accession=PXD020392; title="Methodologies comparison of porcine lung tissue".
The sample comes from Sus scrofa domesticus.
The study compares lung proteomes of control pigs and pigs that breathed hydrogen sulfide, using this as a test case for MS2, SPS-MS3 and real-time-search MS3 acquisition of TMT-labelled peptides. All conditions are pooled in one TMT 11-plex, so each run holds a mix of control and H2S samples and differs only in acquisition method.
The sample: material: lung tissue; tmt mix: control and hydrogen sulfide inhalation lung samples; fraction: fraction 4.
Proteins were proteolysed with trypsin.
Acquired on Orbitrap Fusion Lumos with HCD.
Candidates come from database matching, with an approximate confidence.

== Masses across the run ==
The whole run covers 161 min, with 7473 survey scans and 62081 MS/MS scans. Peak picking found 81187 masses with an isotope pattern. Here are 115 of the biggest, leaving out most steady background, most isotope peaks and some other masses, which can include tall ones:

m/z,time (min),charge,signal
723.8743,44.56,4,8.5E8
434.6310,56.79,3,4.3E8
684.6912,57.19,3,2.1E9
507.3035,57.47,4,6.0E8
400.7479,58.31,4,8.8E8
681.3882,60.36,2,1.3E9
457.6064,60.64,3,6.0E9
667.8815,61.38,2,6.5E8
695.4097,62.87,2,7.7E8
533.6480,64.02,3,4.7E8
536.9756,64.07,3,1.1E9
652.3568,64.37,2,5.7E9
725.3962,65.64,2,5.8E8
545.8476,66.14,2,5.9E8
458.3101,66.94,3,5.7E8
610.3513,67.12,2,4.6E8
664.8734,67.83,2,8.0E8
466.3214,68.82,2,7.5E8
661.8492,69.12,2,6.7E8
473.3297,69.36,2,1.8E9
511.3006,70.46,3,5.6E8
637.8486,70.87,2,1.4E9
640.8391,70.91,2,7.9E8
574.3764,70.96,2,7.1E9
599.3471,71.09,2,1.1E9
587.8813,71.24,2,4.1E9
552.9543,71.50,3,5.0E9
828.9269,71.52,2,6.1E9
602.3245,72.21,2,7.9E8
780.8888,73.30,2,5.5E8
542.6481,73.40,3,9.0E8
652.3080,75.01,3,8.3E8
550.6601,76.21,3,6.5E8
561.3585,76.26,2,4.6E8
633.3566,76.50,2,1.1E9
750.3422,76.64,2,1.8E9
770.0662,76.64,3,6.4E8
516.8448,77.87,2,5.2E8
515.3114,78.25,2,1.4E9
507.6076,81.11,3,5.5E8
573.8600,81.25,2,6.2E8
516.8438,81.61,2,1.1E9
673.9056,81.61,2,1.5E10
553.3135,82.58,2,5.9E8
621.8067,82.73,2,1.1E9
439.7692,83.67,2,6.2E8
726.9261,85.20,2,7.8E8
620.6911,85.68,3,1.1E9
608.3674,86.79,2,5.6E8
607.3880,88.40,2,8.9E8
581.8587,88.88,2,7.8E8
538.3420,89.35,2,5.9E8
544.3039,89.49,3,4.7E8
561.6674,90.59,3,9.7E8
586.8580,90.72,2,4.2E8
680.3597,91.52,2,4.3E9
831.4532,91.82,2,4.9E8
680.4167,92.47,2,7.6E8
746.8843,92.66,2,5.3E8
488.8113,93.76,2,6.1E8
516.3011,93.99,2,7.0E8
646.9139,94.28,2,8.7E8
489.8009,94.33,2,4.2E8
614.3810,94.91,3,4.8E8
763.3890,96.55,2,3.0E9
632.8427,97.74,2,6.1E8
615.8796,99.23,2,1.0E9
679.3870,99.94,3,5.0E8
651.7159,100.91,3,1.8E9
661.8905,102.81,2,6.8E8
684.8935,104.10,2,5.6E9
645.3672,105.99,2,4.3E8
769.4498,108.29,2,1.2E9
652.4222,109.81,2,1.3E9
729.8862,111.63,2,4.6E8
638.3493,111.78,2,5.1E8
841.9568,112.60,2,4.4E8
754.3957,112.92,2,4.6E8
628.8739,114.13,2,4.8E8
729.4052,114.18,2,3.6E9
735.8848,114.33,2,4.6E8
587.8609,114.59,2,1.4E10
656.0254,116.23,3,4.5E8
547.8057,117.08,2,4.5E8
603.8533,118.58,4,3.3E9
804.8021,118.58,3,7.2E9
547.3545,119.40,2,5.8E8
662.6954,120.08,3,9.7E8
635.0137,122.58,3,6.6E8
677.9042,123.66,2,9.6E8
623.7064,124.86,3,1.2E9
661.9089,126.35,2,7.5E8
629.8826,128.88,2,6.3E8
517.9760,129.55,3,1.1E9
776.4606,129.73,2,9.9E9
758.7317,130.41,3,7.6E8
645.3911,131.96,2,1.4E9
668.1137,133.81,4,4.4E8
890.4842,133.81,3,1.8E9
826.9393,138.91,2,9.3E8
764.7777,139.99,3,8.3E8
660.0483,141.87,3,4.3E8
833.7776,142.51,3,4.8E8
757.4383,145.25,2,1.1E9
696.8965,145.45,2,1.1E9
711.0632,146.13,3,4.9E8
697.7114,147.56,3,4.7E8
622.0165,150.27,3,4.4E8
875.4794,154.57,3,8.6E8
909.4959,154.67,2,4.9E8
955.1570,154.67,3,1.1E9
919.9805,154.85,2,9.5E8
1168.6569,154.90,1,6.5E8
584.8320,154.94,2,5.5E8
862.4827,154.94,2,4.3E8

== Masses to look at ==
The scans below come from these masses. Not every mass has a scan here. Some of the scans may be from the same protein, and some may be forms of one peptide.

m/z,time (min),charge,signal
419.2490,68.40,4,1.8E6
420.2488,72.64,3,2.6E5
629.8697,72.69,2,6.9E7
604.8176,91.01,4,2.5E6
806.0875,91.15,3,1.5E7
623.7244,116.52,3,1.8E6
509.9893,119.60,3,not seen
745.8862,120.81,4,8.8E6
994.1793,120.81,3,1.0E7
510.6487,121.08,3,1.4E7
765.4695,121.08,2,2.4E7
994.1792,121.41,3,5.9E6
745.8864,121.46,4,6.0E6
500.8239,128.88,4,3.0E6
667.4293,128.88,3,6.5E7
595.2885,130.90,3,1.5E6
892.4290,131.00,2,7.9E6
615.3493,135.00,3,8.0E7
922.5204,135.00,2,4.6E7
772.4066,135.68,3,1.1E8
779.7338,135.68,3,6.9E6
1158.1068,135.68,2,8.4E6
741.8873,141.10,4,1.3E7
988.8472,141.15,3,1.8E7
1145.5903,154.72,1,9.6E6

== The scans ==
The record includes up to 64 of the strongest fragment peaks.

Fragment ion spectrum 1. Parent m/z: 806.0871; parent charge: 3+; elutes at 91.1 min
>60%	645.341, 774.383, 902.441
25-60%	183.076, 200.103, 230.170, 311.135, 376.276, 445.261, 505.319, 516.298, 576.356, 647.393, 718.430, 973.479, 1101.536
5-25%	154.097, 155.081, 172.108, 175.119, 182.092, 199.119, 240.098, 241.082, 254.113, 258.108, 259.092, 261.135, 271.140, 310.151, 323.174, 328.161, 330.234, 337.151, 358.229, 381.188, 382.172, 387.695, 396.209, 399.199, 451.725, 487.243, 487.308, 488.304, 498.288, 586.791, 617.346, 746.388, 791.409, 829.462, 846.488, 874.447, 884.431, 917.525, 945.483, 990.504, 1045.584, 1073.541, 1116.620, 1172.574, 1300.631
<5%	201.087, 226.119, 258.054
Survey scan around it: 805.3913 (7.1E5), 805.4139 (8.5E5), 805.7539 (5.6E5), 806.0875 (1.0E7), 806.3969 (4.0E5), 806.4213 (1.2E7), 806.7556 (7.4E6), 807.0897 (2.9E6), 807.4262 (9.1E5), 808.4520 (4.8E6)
Putative peptide: [TMT6plex]-QSAEEQAQAQAQAQAAAEK[TMT6plex] (0.99)
Assigned peaks: 172.108 = internal QA-CO, 183.076 = internal AE-H2O, 200.103 = internal QA, 201.087 = internal AE, 230.170 = cleaved tag, 240.098 = internal EQ-H2O, 241.082 = internal EE-H2O, 258.108 = internal EQ, 259.092 = internal EE, 271.140 = internal AQA, 328.161 = internal QAQ, 330.234 = a1, 358.229 = b1, 376.276 = y1, 399.199 = internal QAQA, 445.261 = b2, 487.308 = y2-H2O, 488.304 = a3, 498.288 = b3-H2O, 505.319 = y2, 516.298 = b3, 576.356 = y3, 617.346 = a4, 645.341 = b4, 647.393 = y4, 718.430 = y5, 746.388 = a5, 774.383 = b5, 829.462 = y6-NH3, 846.488 = y6, 874.447 = a6, 884.431 = b6-H2O, 902.441 = b6, 917.525 = y7, 945.483 = a7, 973.479 = b7, 1045.584 = y8, 1073.541 = a8, 1101.536 = b8, 1116.620 = y9, 1172.574 = b9, 1300.631 = b10

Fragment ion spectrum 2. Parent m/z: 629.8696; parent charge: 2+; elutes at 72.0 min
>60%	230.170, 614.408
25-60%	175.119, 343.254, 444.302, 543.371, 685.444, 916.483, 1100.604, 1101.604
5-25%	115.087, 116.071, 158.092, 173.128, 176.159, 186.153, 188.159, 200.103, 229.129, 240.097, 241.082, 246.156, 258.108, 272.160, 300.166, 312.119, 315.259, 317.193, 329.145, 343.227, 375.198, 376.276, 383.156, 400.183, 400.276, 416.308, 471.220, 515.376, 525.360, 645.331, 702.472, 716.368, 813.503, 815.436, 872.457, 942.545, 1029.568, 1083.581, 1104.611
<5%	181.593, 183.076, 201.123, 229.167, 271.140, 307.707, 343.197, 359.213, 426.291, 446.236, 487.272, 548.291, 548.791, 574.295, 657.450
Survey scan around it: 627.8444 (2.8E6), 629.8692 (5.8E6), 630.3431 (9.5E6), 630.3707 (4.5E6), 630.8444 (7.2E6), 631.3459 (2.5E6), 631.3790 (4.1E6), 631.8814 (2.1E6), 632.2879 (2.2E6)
Putative peptide: [TMT6plex]-LTVAAQEAAR (0.99)
Assigned peaks: 158.092 = y1-NH3, 173.128 = internal TV-CO, 175.119 = y1, 200.103 = internal AQ, 201.123 = internal TV, 229.129 = y2-NH3, 230.170 = cleaved tag, 240.097 = internal QE-H2O, 246.156 = y2, 258.108 = internal QE, 271.140 = internal AAQ, 272.160 = internal TVA, 300.166 = y3-NH3, 315.259 = a1, 317.193 = y3, 329.145 = internal AQE, 343.197 = internal TVAA, 343.254 = b1, 400.183 = internal AAQE, 416.308 = a2, 426.291 = b2-H2O, 444.302 = b2, 446.236 = y4, 515.376 = a3, 525.360 = b3-H2O, 543.371 = b3, 574.295 = y5, 614.408 = b4, 645.331 = y6, 657.450 = a5, 685.444 = b5, 716.368 = y7, 813.503 = b6, 815.436 = y8, 916.483 = y9, 942.545 = b7

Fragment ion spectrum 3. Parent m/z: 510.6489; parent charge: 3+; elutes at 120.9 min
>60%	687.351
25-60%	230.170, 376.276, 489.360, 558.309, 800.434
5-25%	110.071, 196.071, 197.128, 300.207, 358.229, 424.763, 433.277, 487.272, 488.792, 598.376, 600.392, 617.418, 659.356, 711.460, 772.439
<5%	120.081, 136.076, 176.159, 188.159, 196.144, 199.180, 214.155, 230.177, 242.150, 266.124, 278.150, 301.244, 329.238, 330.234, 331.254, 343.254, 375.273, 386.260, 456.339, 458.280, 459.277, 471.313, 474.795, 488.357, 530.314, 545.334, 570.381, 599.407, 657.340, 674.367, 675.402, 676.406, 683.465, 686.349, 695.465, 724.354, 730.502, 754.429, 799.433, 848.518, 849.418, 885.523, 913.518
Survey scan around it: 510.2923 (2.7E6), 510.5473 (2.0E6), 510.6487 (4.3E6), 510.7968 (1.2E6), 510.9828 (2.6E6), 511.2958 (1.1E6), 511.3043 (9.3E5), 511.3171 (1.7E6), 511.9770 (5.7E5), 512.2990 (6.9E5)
Putative peptide: [TMT6plex]-QEAELLQLK[TMT6plex] (0.99)
Assigned peaks: 214.155 = internal LQ-CO, 230.170 = cleaved tag, 242.150 = internal LQ, 330.234 = a1, 358.229 = b1, 376.276 = y1, 459.277 = a2, 487.272 = b2, 489.360 = y2, 530.314 = a3, 558.309 = b3, 599.407 = y3-H2O, 600.392 = y3-NH3, 617.418 = y3, 659.356 = a4, 687.351 = b4, 730.502 = y4, 772.439 = a5, 800.434 = b5, 885.523 = a6, 913.518 = b6

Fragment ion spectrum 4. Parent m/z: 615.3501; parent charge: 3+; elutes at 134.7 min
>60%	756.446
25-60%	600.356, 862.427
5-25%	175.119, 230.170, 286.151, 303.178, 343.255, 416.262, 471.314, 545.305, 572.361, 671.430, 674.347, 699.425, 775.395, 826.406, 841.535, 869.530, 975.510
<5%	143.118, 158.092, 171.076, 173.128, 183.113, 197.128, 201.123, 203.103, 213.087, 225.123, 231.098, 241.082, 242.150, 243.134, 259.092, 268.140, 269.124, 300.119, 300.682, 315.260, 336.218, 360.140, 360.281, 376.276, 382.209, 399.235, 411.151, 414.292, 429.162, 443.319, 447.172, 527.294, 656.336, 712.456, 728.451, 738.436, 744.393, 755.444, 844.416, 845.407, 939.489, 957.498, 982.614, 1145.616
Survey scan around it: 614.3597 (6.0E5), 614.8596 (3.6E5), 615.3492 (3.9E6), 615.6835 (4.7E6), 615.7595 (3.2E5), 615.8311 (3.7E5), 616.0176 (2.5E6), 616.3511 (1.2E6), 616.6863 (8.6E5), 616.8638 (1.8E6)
Putative peptide: [TMT6plex]-LQEVGILSTEELQR (0.99)
Assigned peaks: 158.092 = y1-NH3, 173.128 = internal LS-CO, 175.119 = y1, 183.113 = internal LS-H2O, 201.123 = internal LS, 203.103 = internal TE-CO, 213.087 = internal TE-H2O, 225.123 = internal EL-H2O, 230.170 = cleaved tag, 231.098 = internal TE, 241.082 = internal EE-H2O, 242.150 = internal LQ, 243.134 = internal EL, 259.092 = internal EE, 286.151 = y2-NH3, 303.178 = y2, 315.260 = a1, 343.255 = b1, 360.140 = internal TEE, 399.235 = y3-NH3, 416.262 = y3, 443.319 = a2, 447.172 = internal STEE, 471.314 = b2, 527.294 = y4-H2O, 545.305 = y4, 572.361 = a3, 600.356 = b3, 656.336 = y5-H2O, 671.430 = a4, 674.347 = y5, 699.425 = b4, 728.451 = a5, 738.436 = b5-H2O, 756.446 = b5, 775.395 = y6, 841.535 = a6, 844.416 = y7-H2O, 845.407 = y7-NH3, 862.427 = y7, 869.530 = b6, 957.498 = y8-H2O, 975.510 = y8, 982.614 = b7, 1145.616 = y10

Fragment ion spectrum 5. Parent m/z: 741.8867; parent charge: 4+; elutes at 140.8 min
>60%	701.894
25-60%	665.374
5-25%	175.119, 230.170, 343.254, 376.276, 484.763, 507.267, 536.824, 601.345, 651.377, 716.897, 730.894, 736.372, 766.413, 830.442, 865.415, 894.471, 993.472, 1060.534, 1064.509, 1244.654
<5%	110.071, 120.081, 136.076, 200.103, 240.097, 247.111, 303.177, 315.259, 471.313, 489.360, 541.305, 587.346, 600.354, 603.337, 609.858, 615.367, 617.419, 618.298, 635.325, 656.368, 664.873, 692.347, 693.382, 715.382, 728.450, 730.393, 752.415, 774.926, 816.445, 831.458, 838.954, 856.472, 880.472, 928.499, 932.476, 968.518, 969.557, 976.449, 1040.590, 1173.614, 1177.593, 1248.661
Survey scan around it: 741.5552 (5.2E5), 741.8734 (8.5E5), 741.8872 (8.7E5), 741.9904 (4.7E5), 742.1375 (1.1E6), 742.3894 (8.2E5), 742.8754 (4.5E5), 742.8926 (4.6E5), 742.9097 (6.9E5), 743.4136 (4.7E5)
Putative peptide: [TMT6plex]-LQEDK[TMT6plex]EQMAQQLAQETQGFQR (0.99)
Assigned peaks: 120.081 = imm. F, 175.119 = y1, 200.103 = internal AQ, 230.170 = cleaved tag, 303.177 = y2, 315.259 = a1, 343.254 = b1, 471.313 = b2, 507.267 = y4, 536.824 = b5 2+, 600.354 = b3, 601.345 = b6 2+, 615.367 = internal K[TMT6plex]EQ, 618.298 = y5-NH3, 635.325 = y5, 656.368 = b7-H2O 2+, 665.374 = b7 2+, 715.382 = b4, 730.393 = internal QEDK[TMT6plex], 730.894 = b8 2+, 736.372 = y6, 766.413 = b9 2+, 830.442 = b10 2+, 865.415 = y7, 894.471 = b11 2+, 976.449 = y8-NH3, 993.472 = y8, 1064.509 = y9, 1177.593 = y10

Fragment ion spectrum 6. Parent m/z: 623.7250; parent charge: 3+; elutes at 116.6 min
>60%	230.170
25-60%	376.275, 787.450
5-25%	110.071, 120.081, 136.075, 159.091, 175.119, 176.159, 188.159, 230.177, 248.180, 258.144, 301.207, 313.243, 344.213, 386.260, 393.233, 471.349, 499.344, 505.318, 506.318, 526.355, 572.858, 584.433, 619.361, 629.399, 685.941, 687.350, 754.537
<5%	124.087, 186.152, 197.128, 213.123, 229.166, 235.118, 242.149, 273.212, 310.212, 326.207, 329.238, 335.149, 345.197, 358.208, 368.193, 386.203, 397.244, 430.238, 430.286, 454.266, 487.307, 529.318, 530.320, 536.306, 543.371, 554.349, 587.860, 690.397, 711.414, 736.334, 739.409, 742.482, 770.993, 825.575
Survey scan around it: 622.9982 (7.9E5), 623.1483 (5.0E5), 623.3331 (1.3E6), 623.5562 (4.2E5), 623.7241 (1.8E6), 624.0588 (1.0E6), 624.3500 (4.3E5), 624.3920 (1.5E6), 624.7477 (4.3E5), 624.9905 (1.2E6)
Putative peptide: SGIAGLLLK[TMT6plex]PANEK[TMT6plex] (0.99)
Assigned peaks: 230.170 = cleaved tag, 242.149 = internal GIA, 258.144 = b3, 358.208 = a5, 368.193 = b5-H2O, 376.275 = y1, 386.203 = b5, 487.307 = y2-H2O, 505.318 = y2, 526.355 = internal K[TMT6plex]PA, 572.858 = y6 2+, 584.433 = internal LLK[TMT6plex], 619.361 = y3, 629.399 = y7 2+, 685.941 = y8 2+, 690.397 = y4, 742.482 = y9 2+, 770.993 = y10 2+, 787.450 = y5

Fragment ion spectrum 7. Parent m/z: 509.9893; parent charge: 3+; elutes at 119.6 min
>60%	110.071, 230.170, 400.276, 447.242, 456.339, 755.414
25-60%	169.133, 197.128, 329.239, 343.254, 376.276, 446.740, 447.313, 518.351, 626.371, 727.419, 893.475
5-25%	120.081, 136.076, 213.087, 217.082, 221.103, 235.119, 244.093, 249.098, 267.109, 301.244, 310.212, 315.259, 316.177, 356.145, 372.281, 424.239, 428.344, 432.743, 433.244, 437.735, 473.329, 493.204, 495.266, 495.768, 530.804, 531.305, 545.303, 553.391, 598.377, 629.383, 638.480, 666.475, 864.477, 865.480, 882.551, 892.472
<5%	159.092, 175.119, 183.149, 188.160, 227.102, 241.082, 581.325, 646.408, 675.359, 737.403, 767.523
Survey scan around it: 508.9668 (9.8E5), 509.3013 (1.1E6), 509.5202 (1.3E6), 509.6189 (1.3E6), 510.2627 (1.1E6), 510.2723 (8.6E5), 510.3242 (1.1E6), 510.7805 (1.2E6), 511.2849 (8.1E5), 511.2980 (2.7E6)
Putative peptide: [TMT6plex]-LLPLTDQAAK[TMT6plex] (0.99)
Assigned peaks: 230.170 = cleaved tag, 315.259 = a1, 343.254 = b1, 376.276 = y1, 428.344 = a2, 447.313 = y2, 456.339 = b2, 518.351 = y3, 553.391 = b3, 629.383 = y4-NH3, 638.480 = a4, 646.408 = y4, 666.475 = b4, 767.523 = b5, 882.551 = b6

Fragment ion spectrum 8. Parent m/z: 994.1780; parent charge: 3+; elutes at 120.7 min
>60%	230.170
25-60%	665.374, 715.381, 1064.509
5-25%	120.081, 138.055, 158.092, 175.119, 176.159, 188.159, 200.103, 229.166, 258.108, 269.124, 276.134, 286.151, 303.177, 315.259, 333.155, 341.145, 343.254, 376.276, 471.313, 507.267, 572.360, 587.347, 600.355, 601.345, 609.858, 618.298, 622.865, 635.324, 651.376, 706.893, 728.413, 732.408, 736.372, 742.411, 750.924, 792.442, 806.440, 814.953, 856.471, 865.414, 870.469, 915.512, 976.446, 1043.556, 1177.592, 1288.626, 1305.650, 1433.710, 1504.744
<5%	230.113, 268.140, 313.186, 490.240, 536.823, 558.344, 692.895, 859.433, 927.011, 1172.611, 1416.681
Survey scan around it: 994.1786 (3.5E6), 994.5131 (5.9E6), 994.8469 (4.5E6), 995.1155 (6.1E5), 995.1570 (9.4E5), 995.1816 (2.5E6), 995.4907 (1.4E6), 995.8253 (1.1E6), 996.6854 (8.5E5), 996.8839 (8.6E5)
Compared with scan 5, the neutral mass is about 15.99 Da heavier. Recurring here: that scan's y1, y2, y4, y5, y6, y7, y9 and y10.
Putative peptide: [TMT6plex]-LQEDK[TMT6plex]EQM[Oxidation]AQQLAQETQGFQR (0.99)
Assigned peaks: 120.081 = imm. F, 158.092 = y1-NH3, 175.119 = y1, 200.103 = internal AQ, 230.113 = internal TQ, 230.170 = cleaved tag, 258.108 = internal QE, 276.134 = internal FQ, 286.151 = y2-NH3, 303.177 = y2, 313.186 = internal QLA, 315.259 = a1, 333.155 = internal QGF, 343.254 = b1, 471.313 = b2, 490.240 = y4-NH3, 507.267 = y4, 536.823 = b5 2+, 572.360 = a3, 600.355 = b3, 601.345 = b6 2+, 618.298 = y5-NH3, 635.324 = y5, 665.374 = b7 2+, 715.381 = b4, 736.372 = y6, 865.414 = y7, 976.446 = y8-NH3, 1064.509 = y9, 1177.592 = y10, 1288.626 = y11-NH3, 1305.650 = y11, 1416.681 = y12-NH3, 1433.710 = y12, 1504.744 = y13

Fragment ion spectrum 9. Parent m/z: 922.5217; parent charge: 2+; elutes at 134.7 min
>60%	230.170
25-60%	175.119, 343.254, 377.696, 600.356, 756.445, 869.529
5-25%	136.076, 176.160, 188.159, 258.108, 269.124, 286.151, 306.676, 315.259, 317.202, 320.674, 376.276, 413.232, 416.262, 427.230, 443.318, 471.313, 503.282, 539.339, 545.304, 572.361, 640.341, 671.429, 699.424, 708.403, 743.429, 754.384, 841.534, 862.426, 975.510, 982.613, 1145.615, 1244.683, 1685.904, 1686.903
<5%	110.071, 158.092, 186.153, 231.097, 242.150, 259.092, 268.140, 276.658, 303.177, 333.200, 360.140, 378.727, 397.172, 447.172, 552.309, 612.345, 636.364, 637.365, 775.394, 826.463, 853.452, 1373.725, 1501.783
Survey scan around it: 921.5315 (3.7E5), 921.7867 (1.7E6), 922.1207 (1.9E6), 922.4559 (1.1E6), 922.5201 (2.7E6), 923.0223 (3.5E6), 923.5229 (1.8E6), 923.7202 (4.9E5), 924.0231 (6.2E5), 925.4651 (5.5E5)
The same neutral mass as scan 4, at another charge and at about the same time. Shared peaks include that scan's y1, y2, y3, y4, y6, y7, y8 and y10.
Putative peptide: [TMT6plex]-LQEVGILSTEELQR (0.99)
Assigned peaks: 158.092 = y1-NH3, 175.119 = y1, 230.170 = cleaved tag, 231.097 = internal TE, 242.150 = internal LQ, 258.108 = internal QE, 259.092 = internal EE, 286.151 = y2-NH3, 303.177 = y2, 315.259 = a1, 343.254 = b1, 360.140 = internal TEE, 416.262 = y3, 443.318 = a2, 447.172 = internal STEE, 471.313 = b2, 545.304 = y4, 572.361 = a3, 600.356 = b3, 671.429 = a4, 699.424 = b4, 756.445 = b5, 775.394 = y6, 841.534 = a6, 862.426 = y7, 869.529 = b6, 975.510 = y8, 982.613 = b7, 1145.615 = y10, 1244.683 = y11, 1373.725 = y12, 1501.783 = y13
Probably mixed in: [TMT6plex]-SWHNVYC[Carbamidomethyl]VINNQEM[Oxidation]GFYK[TMT6plex], charge 3, m/z 921.79; its peaks: 376.276 = y1, 503.282 = b2, 539.339 = y2, 640.341 = b3, 743.429 = y4, 754.384 = b4, 853.452 = b5

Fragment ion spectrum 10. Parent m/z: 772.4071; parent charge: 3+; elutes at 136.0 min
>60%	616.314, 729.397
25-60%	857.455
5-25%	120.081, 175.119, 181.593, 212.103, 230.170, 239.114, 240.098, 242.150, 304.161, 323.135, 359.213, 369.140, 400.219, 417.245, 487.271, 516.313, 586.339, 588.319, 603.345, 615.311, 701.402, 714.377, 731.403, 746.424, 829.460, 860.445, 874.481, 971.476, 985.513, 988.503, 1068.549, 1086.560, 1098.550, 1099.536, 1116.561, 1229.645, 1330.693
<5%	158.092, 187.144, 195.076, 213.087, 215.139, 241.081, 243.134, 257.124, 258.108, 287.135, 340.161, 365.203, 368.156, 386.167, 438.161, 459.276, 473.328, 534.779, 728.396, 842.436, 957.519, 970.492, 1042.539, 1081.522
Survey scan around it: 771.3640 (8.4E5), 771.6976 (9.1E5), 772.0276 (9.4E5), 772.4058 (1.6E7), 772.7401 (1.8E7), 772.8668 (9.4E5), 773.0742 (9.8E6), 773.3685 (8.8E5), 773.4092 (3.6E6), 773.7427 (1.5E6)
Putative peptide: [TMT6plex]-EQELQQTLQQEQSVLER (0.99)
Assigned peaks: 158.092 = y1-NH3, 175.119 = y1, 187.144 = internal TL-CO, 215.139 = internal TL, 230.170 = cleaved tag, 240.098 = internal QE-H2O, 242.150 = internal LQ, 243.134 = internal EL, 257.124 = internal QQ, 258.108 = internal QE, 287.135 = y2-NH3, 304.161 = y2, 359.213 = b1, 368.156 = internal QQE-H2O, 386.167 = internal QQE, 400.219 = y3-NH3, 417.245 = y3, 459.276 = a2, 487.271 = b2, 516.313 = y4, 588.319 = a3, 603.345 = y5, 616.314 = b3, 701.402 = a4, 714.377 = y6-NH3, 729.397 = b4, 731.403 = y6, 829.460 = a5, 842.436 = y7-H2O, 857.455 = b5, 860.445 = y7, 957.519 = a6, 970.492 = y8-H2O, 971.476 = y8-NH3, 985.513 = b6, 988.503 = y8, 1068.549 = b7-H2O, 1086.560 = b7, 1098.550 = y9-H2O, 1099.536 = y9-NH3, 1116.561 = y9, 1229.645 = y10, 1330.693 = y11

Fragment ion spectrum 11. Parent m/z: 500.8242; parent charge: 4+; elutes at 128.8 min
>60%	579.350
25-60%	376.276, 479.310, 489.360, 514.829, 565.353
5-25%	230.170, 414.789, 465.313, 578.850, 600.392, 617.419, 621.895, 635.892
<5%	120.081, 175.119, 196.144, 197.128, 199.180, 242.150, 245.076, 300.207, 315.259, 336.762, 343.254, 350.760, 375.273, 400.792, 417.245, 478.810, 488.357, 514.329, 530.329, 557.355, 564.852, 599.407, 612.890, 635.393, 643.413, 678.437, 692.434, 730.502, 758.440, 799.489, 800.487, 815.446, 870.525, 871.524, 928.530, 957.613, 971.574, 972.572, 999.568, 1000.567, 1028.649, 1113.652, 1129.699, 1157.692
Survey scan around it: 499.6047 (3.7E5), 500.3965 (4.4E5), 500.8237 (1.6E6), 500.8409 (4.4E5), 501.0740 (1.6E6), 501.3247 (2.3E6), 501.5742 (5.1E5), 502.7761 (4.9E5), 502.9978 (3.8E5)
Against scan 3, this peptide measures about 470.34 Da heavier. The peaks in common include that scan's y1, y2, y3 and y4. Shifted by that mass: scan 3's b2 to 957.613 (b4 here), b3 to 1028.649 (b5 here), b4 to 1157.692 (b6 here).
Putative peptide: [TMT6plex]-LK[TMT6plex]QEAELLQLK[TMT6plex] (0.99)
Assigned peaks: 230.170 = cleaved tag, 242.150 = internal LQ, 315.259 = a1, 343.254 = b1, 350.760 = b2 2+, 376.276 = y1, 414.789 = b3 2+, 479.310 = b4 2+, 489.360 = y2, 514.829 = b5 2+, 579.350 = b6 2+, 599.407 = y3-H2O, 600.392 = y3-NH3, 617.419 = y3, 635.892 = b7 2+, 692.434 = b8 2+, 730.502 = y4, 957.613 = b4, 1028.649 = b5, 1129.699 = a6, 1157.692 = b6

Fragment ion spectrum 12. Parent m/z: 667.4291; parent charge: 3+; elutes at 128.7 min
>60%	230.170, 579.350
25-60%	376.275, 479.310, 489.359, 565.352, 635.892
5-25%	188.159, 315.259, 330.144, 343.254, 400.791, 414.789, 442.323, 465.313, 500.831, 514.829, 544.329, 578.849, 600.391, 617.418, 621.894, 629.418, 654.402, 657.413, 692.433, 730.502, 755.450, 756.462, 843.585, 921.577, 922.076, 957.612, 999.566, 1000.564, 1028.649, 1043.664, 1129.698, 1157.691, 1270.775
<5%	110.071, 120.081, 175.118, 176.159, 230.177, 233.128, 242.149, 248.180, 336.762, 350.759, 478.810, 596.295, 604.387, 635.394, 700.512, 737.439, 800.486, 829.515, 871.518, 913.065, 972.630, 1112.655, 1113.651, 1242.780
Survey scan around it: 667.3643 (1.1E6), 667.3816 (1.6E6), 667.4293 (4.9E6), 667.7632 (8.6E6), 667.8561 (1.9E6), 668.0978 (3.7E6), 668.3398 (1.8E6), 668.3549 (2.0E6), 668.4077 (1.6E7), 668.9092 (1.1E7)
Same neutral mass as scan 11, in a different charge state and at about the same time. Shared peaks include that scan's b6, b6 2+, b7 2+, b8 2+, y1, y2, y3 and y4.
Putative peptide: [TMT6plex]-LK[TMT6plex]QEAELLQLK[TMT6plex] (0.99)
Assigned peaks: 230.170 = cleaved tag, 242.149 = internal LQ, 315.259 = a1, 343.254 = b1, 350.759 = b2 2+, 376.275 = y1, 414.789 = b3 2+, 479.310 = b4 2+, 489.359 = y2, 514.829 = b5 2+, 579.350 = b6 2+, 600.391 = y3-NH3, 617.418 = y3, 635.892 = b7 2+, 692.433 = b8 2+, 700.512 = b2, 730.502 = y4, 756.462 = b9 2+, 829.515 = y10 2+, 843.585 = y5, 957.612 = b4, 972.630 = y6, 1028.649 = b5, 1043.664 = y7, 1129.698 = a6, 1157.691 = b6, 1242.780 = a7, 1270.775 = b7

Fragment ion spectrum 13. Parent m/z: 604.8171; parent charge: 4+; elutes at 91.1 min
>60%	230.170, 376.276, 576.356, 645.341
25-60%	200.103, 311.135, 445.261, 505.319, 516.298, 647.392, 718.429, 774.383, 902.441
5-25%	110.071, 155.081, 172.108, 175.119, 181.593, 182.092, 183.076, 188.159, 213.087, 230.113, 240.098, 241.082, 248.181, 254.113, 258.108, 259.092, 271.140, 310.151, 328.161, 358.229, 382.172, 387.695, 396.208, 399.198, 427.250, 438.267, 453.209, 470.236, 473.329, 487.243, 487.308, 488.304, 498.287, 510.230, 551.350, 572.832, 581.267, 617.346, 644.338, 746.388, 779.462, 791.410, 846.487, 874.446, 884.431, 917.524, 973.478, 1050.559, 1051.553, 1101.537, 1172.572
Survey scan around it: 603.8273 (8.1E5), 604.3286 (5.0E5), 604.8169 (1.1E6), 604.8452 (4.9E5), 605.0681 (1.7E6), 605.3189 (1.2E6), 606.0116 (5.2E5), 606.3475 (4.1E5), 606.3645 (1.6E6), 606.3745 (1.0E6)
The same neutral mass as scan 1, at another charge and at about the same time. Shared peaks include that scan's b9, y1, y2, y3, y4, y5, y6 and y7.
Putative peptide: [TMT6plex]-QSAEEQAQAQAQAQAAAEK[TMT6plex] (0.99)
Assigned peaks: 172.108 = internal QA-CO, 200.103 = internal QA, 230.113 = internal EQ-CO, 230.170 = cleaved tag, 240.098 = internal EQ-H2O, 241.082 = internal EE-H2O, 258.108 = internal EQ, 259.092 = internal EE, 271.140 = internal AQA, 328.161 = internal QAQ, 358.229 = b1, 376.276 = y1, 399.198 = internal QAQA, 427.250 = b2-H2O, 445.261 = b2, 487.308 = y2-H2O, 488.304 = a3, 498.287 = b3-H2O, 505.319 = y2, 516.298 = b3, 576.356 = y3, 617.346 = a4, 645.341 = b4, 647.392 = y4, 718.429 = y5, 746.388 = a5, 774.383 = b5, 846.487 = y6, 874.446 = a6, 884.431 = b6-H2O, 902.441 = b6, 917.524 = y7, 973.478 = b7, 1101.537 = b8, 1172.572 = b9

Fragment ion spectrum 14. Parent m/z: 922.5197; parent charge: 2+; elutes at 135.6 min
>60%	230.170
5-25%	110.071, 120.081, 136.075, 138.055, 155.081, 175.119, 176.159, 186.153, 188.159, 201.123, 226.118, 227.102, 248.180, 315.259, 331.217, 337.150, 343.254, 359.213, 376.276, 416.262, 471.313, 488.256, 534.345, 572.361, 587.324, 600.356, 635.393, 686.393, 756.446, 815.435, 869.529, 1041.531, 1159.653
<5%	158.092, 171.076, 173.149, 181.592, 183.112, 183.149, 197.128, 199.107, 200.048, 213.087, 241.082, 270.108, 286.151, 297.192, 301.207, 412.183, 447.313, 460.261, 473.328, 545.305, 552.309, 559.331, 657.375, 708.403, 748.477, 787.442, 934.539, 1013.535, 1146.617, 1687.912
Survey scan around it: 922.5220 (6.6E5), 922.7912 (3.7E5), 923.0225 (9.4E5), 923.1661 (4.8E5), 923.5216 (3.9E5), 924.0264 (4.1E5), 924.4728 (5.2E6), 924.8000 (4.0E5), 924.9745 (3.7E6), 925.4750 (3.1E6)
The same neutral mass as scan 4, at another charge. Shared peaks include scan 4's b1, b2, b3, b5, b6, y1, y3 and y4.
Putative peptide: [TMT6plex]-LQEVGILSTEELQR (0.98)
Assigned peaks: 158.092 = y1-NH3, 175.119 = y1, 230.170 = cleaved tag, 286.151 = y2-NH3, 315.259 = a1, 343.254 = b1, 416.262 = y3, 471.313 = b2, 488.256 = y8 2+, 545.305 = y4, 572.361 = a3, 600.356 = b3, 756.446 = b5, 869.529 = b6

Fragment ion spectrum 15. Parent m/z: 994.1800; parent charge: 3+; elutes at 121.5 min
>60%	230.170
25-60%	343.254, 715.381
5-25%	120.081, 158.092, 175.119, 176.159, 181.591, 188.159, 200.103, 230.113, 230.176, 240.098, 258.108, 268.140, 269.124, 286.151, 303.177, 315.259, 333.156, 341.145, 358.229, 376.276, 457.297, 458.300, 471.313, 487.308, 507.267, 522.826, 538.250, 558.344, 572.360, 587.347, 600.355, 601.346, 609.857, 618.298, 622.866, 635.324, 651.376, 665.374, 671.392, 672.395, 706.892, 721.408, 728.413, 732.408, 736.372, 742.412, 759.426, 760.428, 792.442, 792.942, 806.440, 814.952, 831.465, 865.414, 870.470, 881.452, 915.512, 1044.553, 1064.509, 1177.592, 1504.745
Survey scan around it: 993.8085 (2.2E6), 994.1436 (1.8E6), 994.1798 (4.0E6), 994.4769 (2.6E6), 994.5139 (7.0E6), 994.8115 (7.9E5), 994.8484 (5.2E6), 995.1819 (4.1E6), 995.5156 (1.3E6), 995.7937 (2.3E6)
The same precursor as scan 8. Shared peaks include that scan's y2, y4, y5, y6, y7, y9, y10 and y13.
Putative peptide: [TMT6plex]-LQEDK[TMT6plex]EQM[Oxidation]AQQLAQETQGFQR (0.99)
Assigned peaks: 120.081 = imm. F, 158.092 = y1-NH3, 175.119 = y1, 230.170 = cleaved tag, 286.151 = y2-NH3, 303.177 = y2, 315.259 = a1, 333.156 = internal QGF, 343.254 = b1, 471.313 = b2, 507.267 = y4, 572.360 = a3, 600.355 = b3, 601.346 = b6 2+, 618.298 = y5-NH3, 635.324 = y5, 665.374 = b7 2+, 715.381 = b4, 736.372 = y6, 865.414 = y7, 1064.509 = y9, 1177.592 = y10, 1504.745 = y13

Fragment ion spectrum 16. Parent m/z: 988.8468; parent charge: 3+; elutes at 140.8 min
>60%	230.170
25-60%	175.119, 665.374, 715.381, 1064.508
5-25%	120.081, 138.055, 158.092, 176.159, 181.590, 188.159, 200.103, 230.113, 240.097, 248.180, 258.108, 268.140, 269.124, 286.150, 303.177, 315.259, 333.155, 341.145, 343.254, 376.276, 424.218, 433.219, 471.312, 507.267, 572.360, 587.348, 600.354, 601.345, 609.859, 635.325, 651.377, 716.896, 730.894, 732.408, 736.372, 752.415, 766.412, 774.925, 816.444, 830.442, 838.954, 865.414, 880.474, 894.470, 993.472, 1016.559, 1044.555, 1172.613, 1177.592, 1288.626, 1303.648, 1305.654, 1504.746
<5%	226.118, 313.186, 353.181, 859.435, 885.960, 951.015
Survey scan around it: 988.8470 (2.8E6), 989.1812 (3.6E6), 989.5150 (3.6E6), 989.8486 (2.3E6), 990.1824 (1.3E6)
Same neutral mass as scan 5, in a different charge state and at about the same time. The peaks in common include that scan's y2, y4, y5, y6, y7, y8, y9 and y10.
Putative peptide: [TMT6plex]-LQEDK[TMT6plex]EQMAQQLAQETQGFQR (0.99)
Assigned peaks: 120.081 = imm. F, 158.092 = y1-NH3, 175.119 = y1, 200.103 = internal AQ, 230.113 = internal TQ, 230.170 = cleaved tag, 240.097 = internal QE-H2O, 258.108 = internal QE, 286.150 = y2-NH3, 303.177 = y2, 313.186 = internal QLA, 315.259 = a1, 333.155 = internal QGF, 343.254 = b1, 471.312 = b2, 507.267 = y4, 572.360 = a3, 600.354 = b3, 601.345 = b6 2+, 635.325 = y5, 665.374 = b7 2+, 715.381 = b4, 730.894 = b8 2+, 736.372 = y6, 766.412 = b9 2+, 830.442 = b10 2+, 865.414 = y7, 885.960 = b11-NH3 2+, 894.470 = b11 2+, 951.015 = b12 2+, 993.472 = y8, 1064.508 = y9, 1177.592 = y10, 1288.626 = y11-NH3, 1305.654 = y11, 1504.746 = y13

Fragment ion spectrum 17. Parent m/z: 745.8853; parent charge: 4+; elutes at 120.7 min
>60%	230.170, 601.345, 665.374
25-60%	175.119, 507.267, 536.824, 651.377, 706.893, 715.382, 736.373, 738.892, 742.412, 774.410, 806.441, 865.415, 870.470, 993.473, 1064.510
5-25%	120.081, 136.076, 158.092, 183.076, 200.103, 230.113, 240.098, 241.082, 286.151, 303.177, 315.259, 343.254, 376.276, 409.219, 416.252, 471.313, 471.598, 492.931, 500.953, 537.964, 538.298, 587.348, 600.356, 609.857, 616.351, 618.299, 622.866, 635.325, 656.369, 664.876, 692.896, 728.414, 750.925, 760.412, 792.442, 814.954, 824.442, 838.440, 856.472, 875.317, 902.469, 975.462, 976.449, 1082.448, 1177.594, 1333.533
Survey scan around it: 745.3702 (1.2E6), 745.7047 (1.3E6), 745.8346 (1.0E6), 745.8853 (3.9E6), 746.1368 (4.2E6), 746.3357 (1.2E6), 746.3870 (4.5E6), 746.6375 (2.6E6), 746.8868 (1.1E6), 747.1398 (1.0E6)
The same neutral mass as scan 8, in a different charge state and at about the same time. Recurring here: that scan's y1, y2, y4, y5, y6, y7, y9 and y10.
Putative peptide: [TMT6plex]-LQEDK[TMT6plex]EQM[Oxidation]AQQLAQETQGFQR (0.99)
Assigned peaks: 120.081 = imm. F, 158.092 = y1-NH3, 175.119 = y1, 200.103 = internal AQ, 230.113 = internal TQ, 230.170 = cleaved tag, 286.151 = y2-NH3, 303.177 = y2, 315.259 = a1, 343.254 = b1, 471.313 = b2, 507.267 = y4, 536.824 = b5 2+, 600.356 = b3, 601.345 = b6 2+, 618.299 = y5-NH3, 635.325 = y5, 656.369 = b7-H2O 2+, 665.374 = b7 2+, 715.382 = b4, 736.373 = y6, 738.892 = b8 2+, 774.410 = b9 2+, 838.440 = b10 2+, 865.415 = y7, 902.469 = b11 2+, 975.462 = y8-H2O, 976.449 = y8-NH3, 993.473 = y8, 1064.510 = y9, 1177.594 = y10

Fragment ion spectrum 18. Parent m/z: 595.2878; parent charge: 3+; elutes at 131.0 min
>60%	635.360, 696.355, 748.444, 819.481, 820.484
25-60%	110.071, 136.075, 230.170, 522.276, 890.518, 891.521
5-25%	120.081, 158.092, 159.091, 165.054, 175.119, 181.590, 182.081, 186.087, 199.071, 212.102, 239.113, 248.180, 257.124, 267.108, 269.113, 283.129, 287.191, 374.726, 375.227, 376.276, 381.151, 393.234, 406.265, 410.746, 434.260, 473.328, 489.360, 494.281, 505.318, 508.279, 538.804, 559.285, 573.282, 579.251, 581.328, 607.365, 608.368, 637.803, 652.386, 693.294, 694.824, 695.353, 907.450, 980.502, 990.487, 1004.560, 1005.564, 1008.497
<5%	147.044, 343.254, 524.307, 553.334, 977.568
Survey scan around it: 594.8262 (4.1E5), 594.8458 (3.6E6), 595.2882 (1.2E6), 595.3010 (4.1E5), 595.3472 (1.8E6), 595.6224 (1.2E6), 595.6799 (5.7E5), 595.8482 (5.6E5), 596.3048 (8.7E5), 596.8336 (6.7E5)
Putative peptide: [TMT6plex]-GFFDPNTHENLTY (0.99)
Assigned peaks: 110.071 = imm. H, 120.081 = imm. F, 136.075 = imm. Y, 182.081 = y1, 230.170 = cleaved tag, 283.129 = y2, 287.191 = b1, 381.151 = internal HEN, 406.265 = a2, 434.260 = b2, 553.334 = a3, 573.282 = b8 2+, 579.251 = internal PNTHE, 581.328 = b3, 637.803 = b9 2+, 693.294 = internal PNTHEN, 694.824 = b10 2+, 696.355 = b4, 907.450 = b6, 980.502 = a7, 990.487 = b7-H2O, 1008.497 = b7

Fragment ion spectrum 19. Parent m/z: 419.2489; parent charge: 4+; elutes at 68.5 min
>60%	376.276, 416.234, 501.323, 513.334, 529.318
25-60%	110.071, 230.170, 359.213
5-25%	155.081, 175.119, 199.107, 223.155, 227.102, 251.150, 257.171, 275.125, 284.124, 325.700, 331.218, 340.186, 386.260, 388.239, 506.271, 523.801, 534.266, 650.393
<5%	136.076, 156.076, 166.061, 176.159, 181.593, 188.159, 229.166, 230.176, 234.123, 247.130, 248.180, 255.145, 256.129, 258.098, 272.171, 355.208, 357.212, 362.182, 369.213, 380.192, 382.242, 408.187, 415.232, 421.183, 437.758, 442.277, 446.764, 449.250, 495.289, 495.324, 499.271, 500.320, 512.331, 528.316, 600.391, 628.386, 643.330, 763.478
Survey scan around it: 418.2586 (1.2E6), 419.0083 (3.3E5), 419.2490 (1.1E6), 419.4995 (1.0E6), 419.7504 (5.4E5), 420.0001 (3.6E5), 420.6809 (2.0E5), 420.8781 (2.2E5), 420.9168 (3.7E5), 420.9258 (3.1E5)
Putative peptide: [TMT6plex]-EGLVGPELHHK[TMT6plex] (0.99)
Assigned peaks: 110.071 = imm. H, 155.081 = internal GP, 199.107 = internal PE-CO, 223.155 = internal LH-CO, 227.102 = internal PE, 230.170 = cleaved tag, 247.130 = internal HH-CO, 251.150 = internal LH, 257.171 = y2 2+, 275.125 = internal HH, 284.124 = internal GPE, 325.700 = y3 2+, 331.218 = a1, 340.186 = internal PEL, 359.213 = b1, 362.182 = internal ELH-H2O, 376.276 = y1, 380.192 = internal ELH, 382.242 = y4 2+, 388.239 = a2, 416.234 = b2, 437.758 = y5-H2O 2+, 446.764 = y5 2+, 495.289 = y6 2+, 495.324 = y2-H2O, 501.323 = a3, 513.334 = y2, 523.801 = y7 2+, 529.318 = b3, 600.391 = a4, 628.386 = b4, 650.393 = y3, 763.478 = y4

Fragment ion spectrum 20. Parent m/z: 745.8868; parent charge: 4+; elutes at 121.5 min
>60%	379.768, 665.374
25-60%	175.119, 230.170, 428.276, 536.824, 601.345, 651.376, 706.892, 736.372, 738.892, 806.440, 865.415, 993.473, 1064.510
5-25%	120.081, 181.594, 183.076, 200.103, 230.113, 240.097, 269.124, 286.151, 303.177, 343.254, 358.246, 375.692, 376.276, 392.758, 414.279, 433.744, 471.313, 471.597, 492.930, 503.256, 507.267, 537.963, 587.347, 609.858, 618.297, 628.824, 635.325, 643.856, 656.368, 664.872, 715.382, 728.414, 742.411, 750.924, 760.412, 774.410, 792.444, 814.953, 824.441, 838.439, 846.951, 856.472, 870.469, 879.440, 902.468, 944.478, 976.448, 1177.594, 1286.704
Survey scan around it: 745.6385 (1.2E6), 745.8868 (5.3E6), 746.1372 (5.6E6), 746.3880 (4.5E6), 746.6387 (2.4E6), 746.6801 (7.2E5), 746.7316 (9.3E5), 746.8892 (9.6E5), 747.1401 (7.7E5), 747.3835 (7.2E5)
The same neutral mass as scan 15, at another charge and at about the same time. The peaks in common include scan 15's y1, y2, y4, y5, y6, y7, y9 and y10.
Putative peptide: [TMT6plex]-LQEDK[TMT6plex]EQM[Oxidation]AQQLAQETQGFQR (0.99)
Assigned peaks: 120.081 = imm. F, 175.119 = y1, 200.103 = internal AQ, 230.113 = internal TQ, 230.170 = cleaved tag, 286.151 = y2-NH3, 303.177 = y2, 343.254 = b1, 471.313 = b2, 507.267 = y4, 536.824 = b5 2+, 601.345 = b6 2+, 618.297 = y5-NH3, 635.325 = y5, 656.368 = b7-H2O 2+, 665.374 = b7 2+, 715.382 = b4, 736.372 = y6, 738.892 = b8 2+, 774.410 = b9 2+, 838.439 = b10 2+, 865.415 = y7, 902.468 = b11 2+, 976.448 = y8-NH3, 993.473 = y8, 1064.510 = y9, 1177.594 = y10

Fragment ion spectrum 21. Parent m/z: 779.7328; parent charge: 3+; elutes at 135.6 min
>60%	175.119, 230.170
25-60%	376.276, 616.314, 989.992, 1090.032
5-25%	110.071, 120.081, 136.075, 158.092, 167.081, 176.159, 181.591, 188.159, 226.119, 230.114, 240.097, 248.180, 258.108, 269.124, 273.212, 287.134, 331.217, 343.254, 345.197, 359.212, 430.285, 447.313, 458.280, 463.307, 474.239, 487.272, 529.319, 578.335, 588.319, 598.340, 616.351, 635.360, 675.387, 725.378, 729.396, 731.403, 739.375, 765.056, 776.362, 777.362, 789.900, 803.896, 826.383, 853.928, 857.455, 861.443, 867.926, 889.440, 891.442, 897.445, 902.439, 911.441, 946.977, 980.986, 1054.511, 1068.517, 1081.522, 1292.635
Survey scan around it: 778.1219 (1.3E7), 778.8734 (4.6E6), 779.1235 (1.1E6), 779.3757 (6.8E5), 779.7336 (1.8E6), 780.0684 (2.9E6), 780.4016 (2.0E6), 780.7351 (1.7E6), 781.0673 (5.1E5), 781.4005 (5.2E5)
Putative peptide: [TMT6plex]-EQELQQTLQQEQSVLER, carrying a sodium ion in place of a proton (+21.982 Da) at an undetermined site (0.40)
Assigned peaks: 158.092 = y1-NH3, 175.119 = y1, 230.170 = cleaved tag, 287.134 = y2-NH3, 331.217 = a1, 359.212 = b1, 487.272 = b2, 588.319 = a3, 616.314 = b3, 729.396 = b4, 731.403 = y6, 857.455 = b5, 861.443 = y14 2+, 980.986 = y16-H2O 2+, 989.992 = y16 2+

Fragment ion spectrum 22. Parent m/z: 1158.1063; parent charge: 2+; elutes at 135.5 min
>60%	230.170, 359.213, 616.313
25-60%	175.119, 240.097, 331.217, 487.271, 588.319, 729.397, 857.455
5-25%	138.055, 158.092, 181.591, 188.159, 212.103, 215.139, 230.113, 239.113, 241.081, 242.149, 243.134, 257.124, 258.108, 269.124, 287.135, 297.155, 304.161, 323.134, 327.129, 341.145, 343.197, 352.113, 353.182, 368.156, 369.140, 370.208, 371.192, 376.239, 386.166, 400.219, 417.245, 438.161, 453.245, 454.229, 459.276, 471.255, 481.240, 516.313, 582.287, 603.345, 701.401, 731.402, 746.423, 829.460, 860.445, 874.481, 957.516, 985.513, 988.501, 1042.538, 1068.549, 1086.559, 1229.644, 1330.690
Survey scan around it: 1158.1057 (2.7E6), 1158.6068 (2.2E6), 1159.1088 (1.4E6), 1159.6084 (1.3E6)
Same neutral mass as scan 10, at another charge and at about the same time. Shared peaks include that scan's y3, y4, y5, y6, y7, y8, y10 and y11.
Putative peptide: [TMT6plex]-EQELQQTLQQEQSVLER (0.99)
Assigned peaks: 158.092 = y1-NH3, 175.119 = y1, 212.103 = internal QT-H2O, 215.139 = internal TL, 230.113 = internal QT, 230.170 = cleaved tag, 240.097 = internal QE-H2O, 242.149 = internal LQ, 243.134 = internal EL, 257.124 = internal QQ, 258.108 = internal QE, 287.135 = y2-NH3, 304.161 = y2, 331.217 = a1, 343.197 = internal QTL, 353.182 = internal QEL-H2O, 359.213 = b1, 368.156 = internal QQE-H2O, 370.208 = internal LQQ, 371.192 = internal QEL, 386.166 = internal QQE, 400.219 = y3-NH3, 417.245 = y3, 459.276 = a2, 471.255 = internal LQQT, 487.271 = b2, 516.313 = y4, 588.319 = a3, 603.345 = y5, 616.313 = b3, 701.401 = a4, 729.397 = b4, 731.402 = y6, 829.460 = a5, 857.455 = b5, 860.445 = y7, 957.516 = a6, 985.513 = b6, 988.501 = y8, 1068.549 = b7-H2O, 1086.559 = b7, 1229.644 = y10, 1330.690 = y11

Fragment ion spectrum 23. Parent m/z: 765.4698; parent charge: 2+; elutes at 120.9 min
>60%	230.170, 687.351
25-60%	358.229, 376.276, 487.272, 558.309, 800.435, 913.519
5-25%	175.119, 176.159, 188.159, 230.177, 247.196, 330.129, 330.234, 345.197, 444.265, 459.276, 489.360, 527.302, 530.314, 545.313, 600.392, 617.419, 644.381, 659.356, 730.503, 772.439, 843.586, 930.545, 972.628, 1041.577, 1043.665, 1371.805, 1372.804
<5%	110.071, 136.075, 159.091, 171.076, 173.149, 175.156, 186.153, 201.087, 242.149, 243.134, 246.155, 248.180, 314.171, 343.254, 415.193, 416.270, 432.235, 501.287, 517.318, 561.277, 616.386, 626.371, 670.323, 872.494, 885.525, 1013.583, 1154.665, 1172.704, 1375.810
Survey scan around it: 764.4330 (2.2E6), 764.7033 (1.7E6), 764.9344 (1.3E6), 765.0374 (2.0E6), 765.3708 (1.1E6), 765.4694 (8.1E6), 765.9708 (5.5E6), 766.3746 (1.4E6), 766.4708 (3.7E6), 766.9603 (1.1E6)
The same neutral mass as scan 3, at another charge and at about the same time. Recurring here: scan 3's b3, b4, b5, b6, y1, y2, y3 and y4.
Putative peptide: [TMT6plex]-QEAELLQLK[TMT6plex] (0.99)
Assigned peaks: 201.087 = internal EA, 230.170 = cleaved tag, 242.149 = internal LQ, 243.134 = internal EL, 314.171 = internal AEL, 330.129 = internal EAE, 330.234 = a1, 358.229 = b1, 376.276 = y1, 459.276 = a2, 487.272 = b2, 489.360 = y2, 530.314 = a3, 558.309 = b3, 600.392 = y3-NH3, 617.419 = y3, 659.356 = a4, 670.323 = b4-NH3, 687.351 = b4, 730.503 = y4, 772.439 = a5, 800.435 = b5, 843.586 = y5, 885.525 = a6, 913.519 = b6, 972.628 = y6, 1013.583 = a7, 1041.577 = b7, 1043.665 = y7, 1154.665 = b8, 1172.704 = y8

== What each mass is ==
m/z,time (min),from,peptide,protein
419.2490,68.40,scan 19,[TMT6plex]-EGLVGPELHHK[TMT6plex],Plectin (A0A480IJD1)
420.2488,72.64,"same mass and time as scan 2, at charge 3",[TMT6plex]-LTVAAQEAAR,Plectin (A0A480IJD1)
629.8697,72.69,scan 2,[TMT6plex]-LTVAAQEAAR,Plectin (A0A480IJD1)
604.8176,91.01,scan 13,[TMT6plex]-QSAEEQAQAQAQAQAAAEK[TMT6plex],Plectin (A0A480IJD1)
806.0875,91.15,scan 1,[TMT6plex]-QSAEEQAQAQAQAQAAAEK[TMT6plex],Plectin (A0A480IJD1)
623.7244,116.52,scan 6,SGIAGLLLK[TMT6plex]PANEK[TMT6plex],Plectin (A0A480IJD1)
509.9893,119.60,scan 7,[TMT6plex]-LLPLTDQAAK[TMT6plex],Plectin (A0A480IJD1)
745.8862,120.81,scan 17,[TMT6plex]-LQEDK[TMT6plex]EQM[Oxidation]AQQLAQETQGFQR,Plectin (A0A480IJD1)
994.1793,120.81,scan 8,[TMT6plex]-LQEDK[TMT6plex]EQM[Oxidation]AQQLAQETQGFQR,Plectin (A0A480IJD1)
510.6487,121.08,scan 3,[TMT6plex]-QEAELLQLK[TMT6plex],Plectin (A0A480IJD1)
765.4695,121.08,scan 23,[TMT6plex]-QEAELLQLK[TMT6plex],Plectin (A0A480IJD1)
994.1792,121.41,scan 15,[TMT6plex]-LQEDK[TMT6plex]EQM[Oxidation]AQQLAQETQGFQR,Plectin (A0A480IJD1)
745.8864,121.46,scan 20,[TMT6plex]-LQEDK[TMT6plex]EQM[Oxidation]AQQLAQETQGFQR,Plectin (A0A480IJD1)
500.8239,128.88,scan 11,[TMT6plex]-LK[TMT6plex]QEAELLQLK[TMT6plex],Plectin (A0A480IJD1)
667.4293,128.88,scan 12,[TMT6plex]-LK[TMT6plex]QEAELLQLK[TMT6plex],Plectin (A0A480IJD1)
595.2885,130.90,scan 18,[TMT6plex]-GFFDPNTHENLTY,Plectin (A0A480IJD1)
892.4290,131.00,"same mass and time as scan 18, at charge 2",[TMT6plex]-GFFDPNTHENLTY,Plectin (A0A480IJD1)
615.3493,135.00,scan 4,[TMT6plex]-LQEVGILSTEELQR,Plectin (A0A480IJD1)
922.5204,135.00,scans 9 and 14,[TMT6plex]-LQEVGILSTEELQR,Plectin (A0A480IJD1)
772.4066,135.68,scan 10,[TMT6plex]-EQELQQTLQQEQSVLER,Plectin (A0A480IJD1)
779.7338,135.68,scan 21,[TMT6plex]-EQELQQTLQQEQSVLER with a sodium ion in place of a proton (+21.982 Da); the site is not settled (only a guess),"Plectin (A0A480IJD1), if the peptide is right"
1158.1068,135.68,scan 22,[TMT6plex]-EQELQQTLQQEQSVLER,Plectin (A0A480IJD1)
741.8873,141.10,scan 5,[TMT6plex]-LQEDK[TMT6plex]EQMAQQLAQETQGFQR,Plectin (A0A480IJD1)
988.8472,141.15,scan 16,[TMT6plex]-LQEDK[TMT6plex]EQMAQQLAQETQGFQR,Plectin (A0A480IJD1)
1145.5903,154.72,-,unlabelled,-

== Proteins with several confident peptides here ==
- Scans 1, 2, 3, 4, 5, 6, 7, 8, 9, 10, 11, 12, 13, 14, 15, 16, 17, 18, 19, 20, 22 and 23: 11 peptides of Plectin (A0A480IJD1). These scans cover residues 2046-2062, 2103-2121, 2267-2276, 2330-2350, 2446-2456, 2642-2655, 2680-2693, 2740-2750, 2836-2848 and 2865-2874 of its 4531 residues. Scan 21 may belong here too.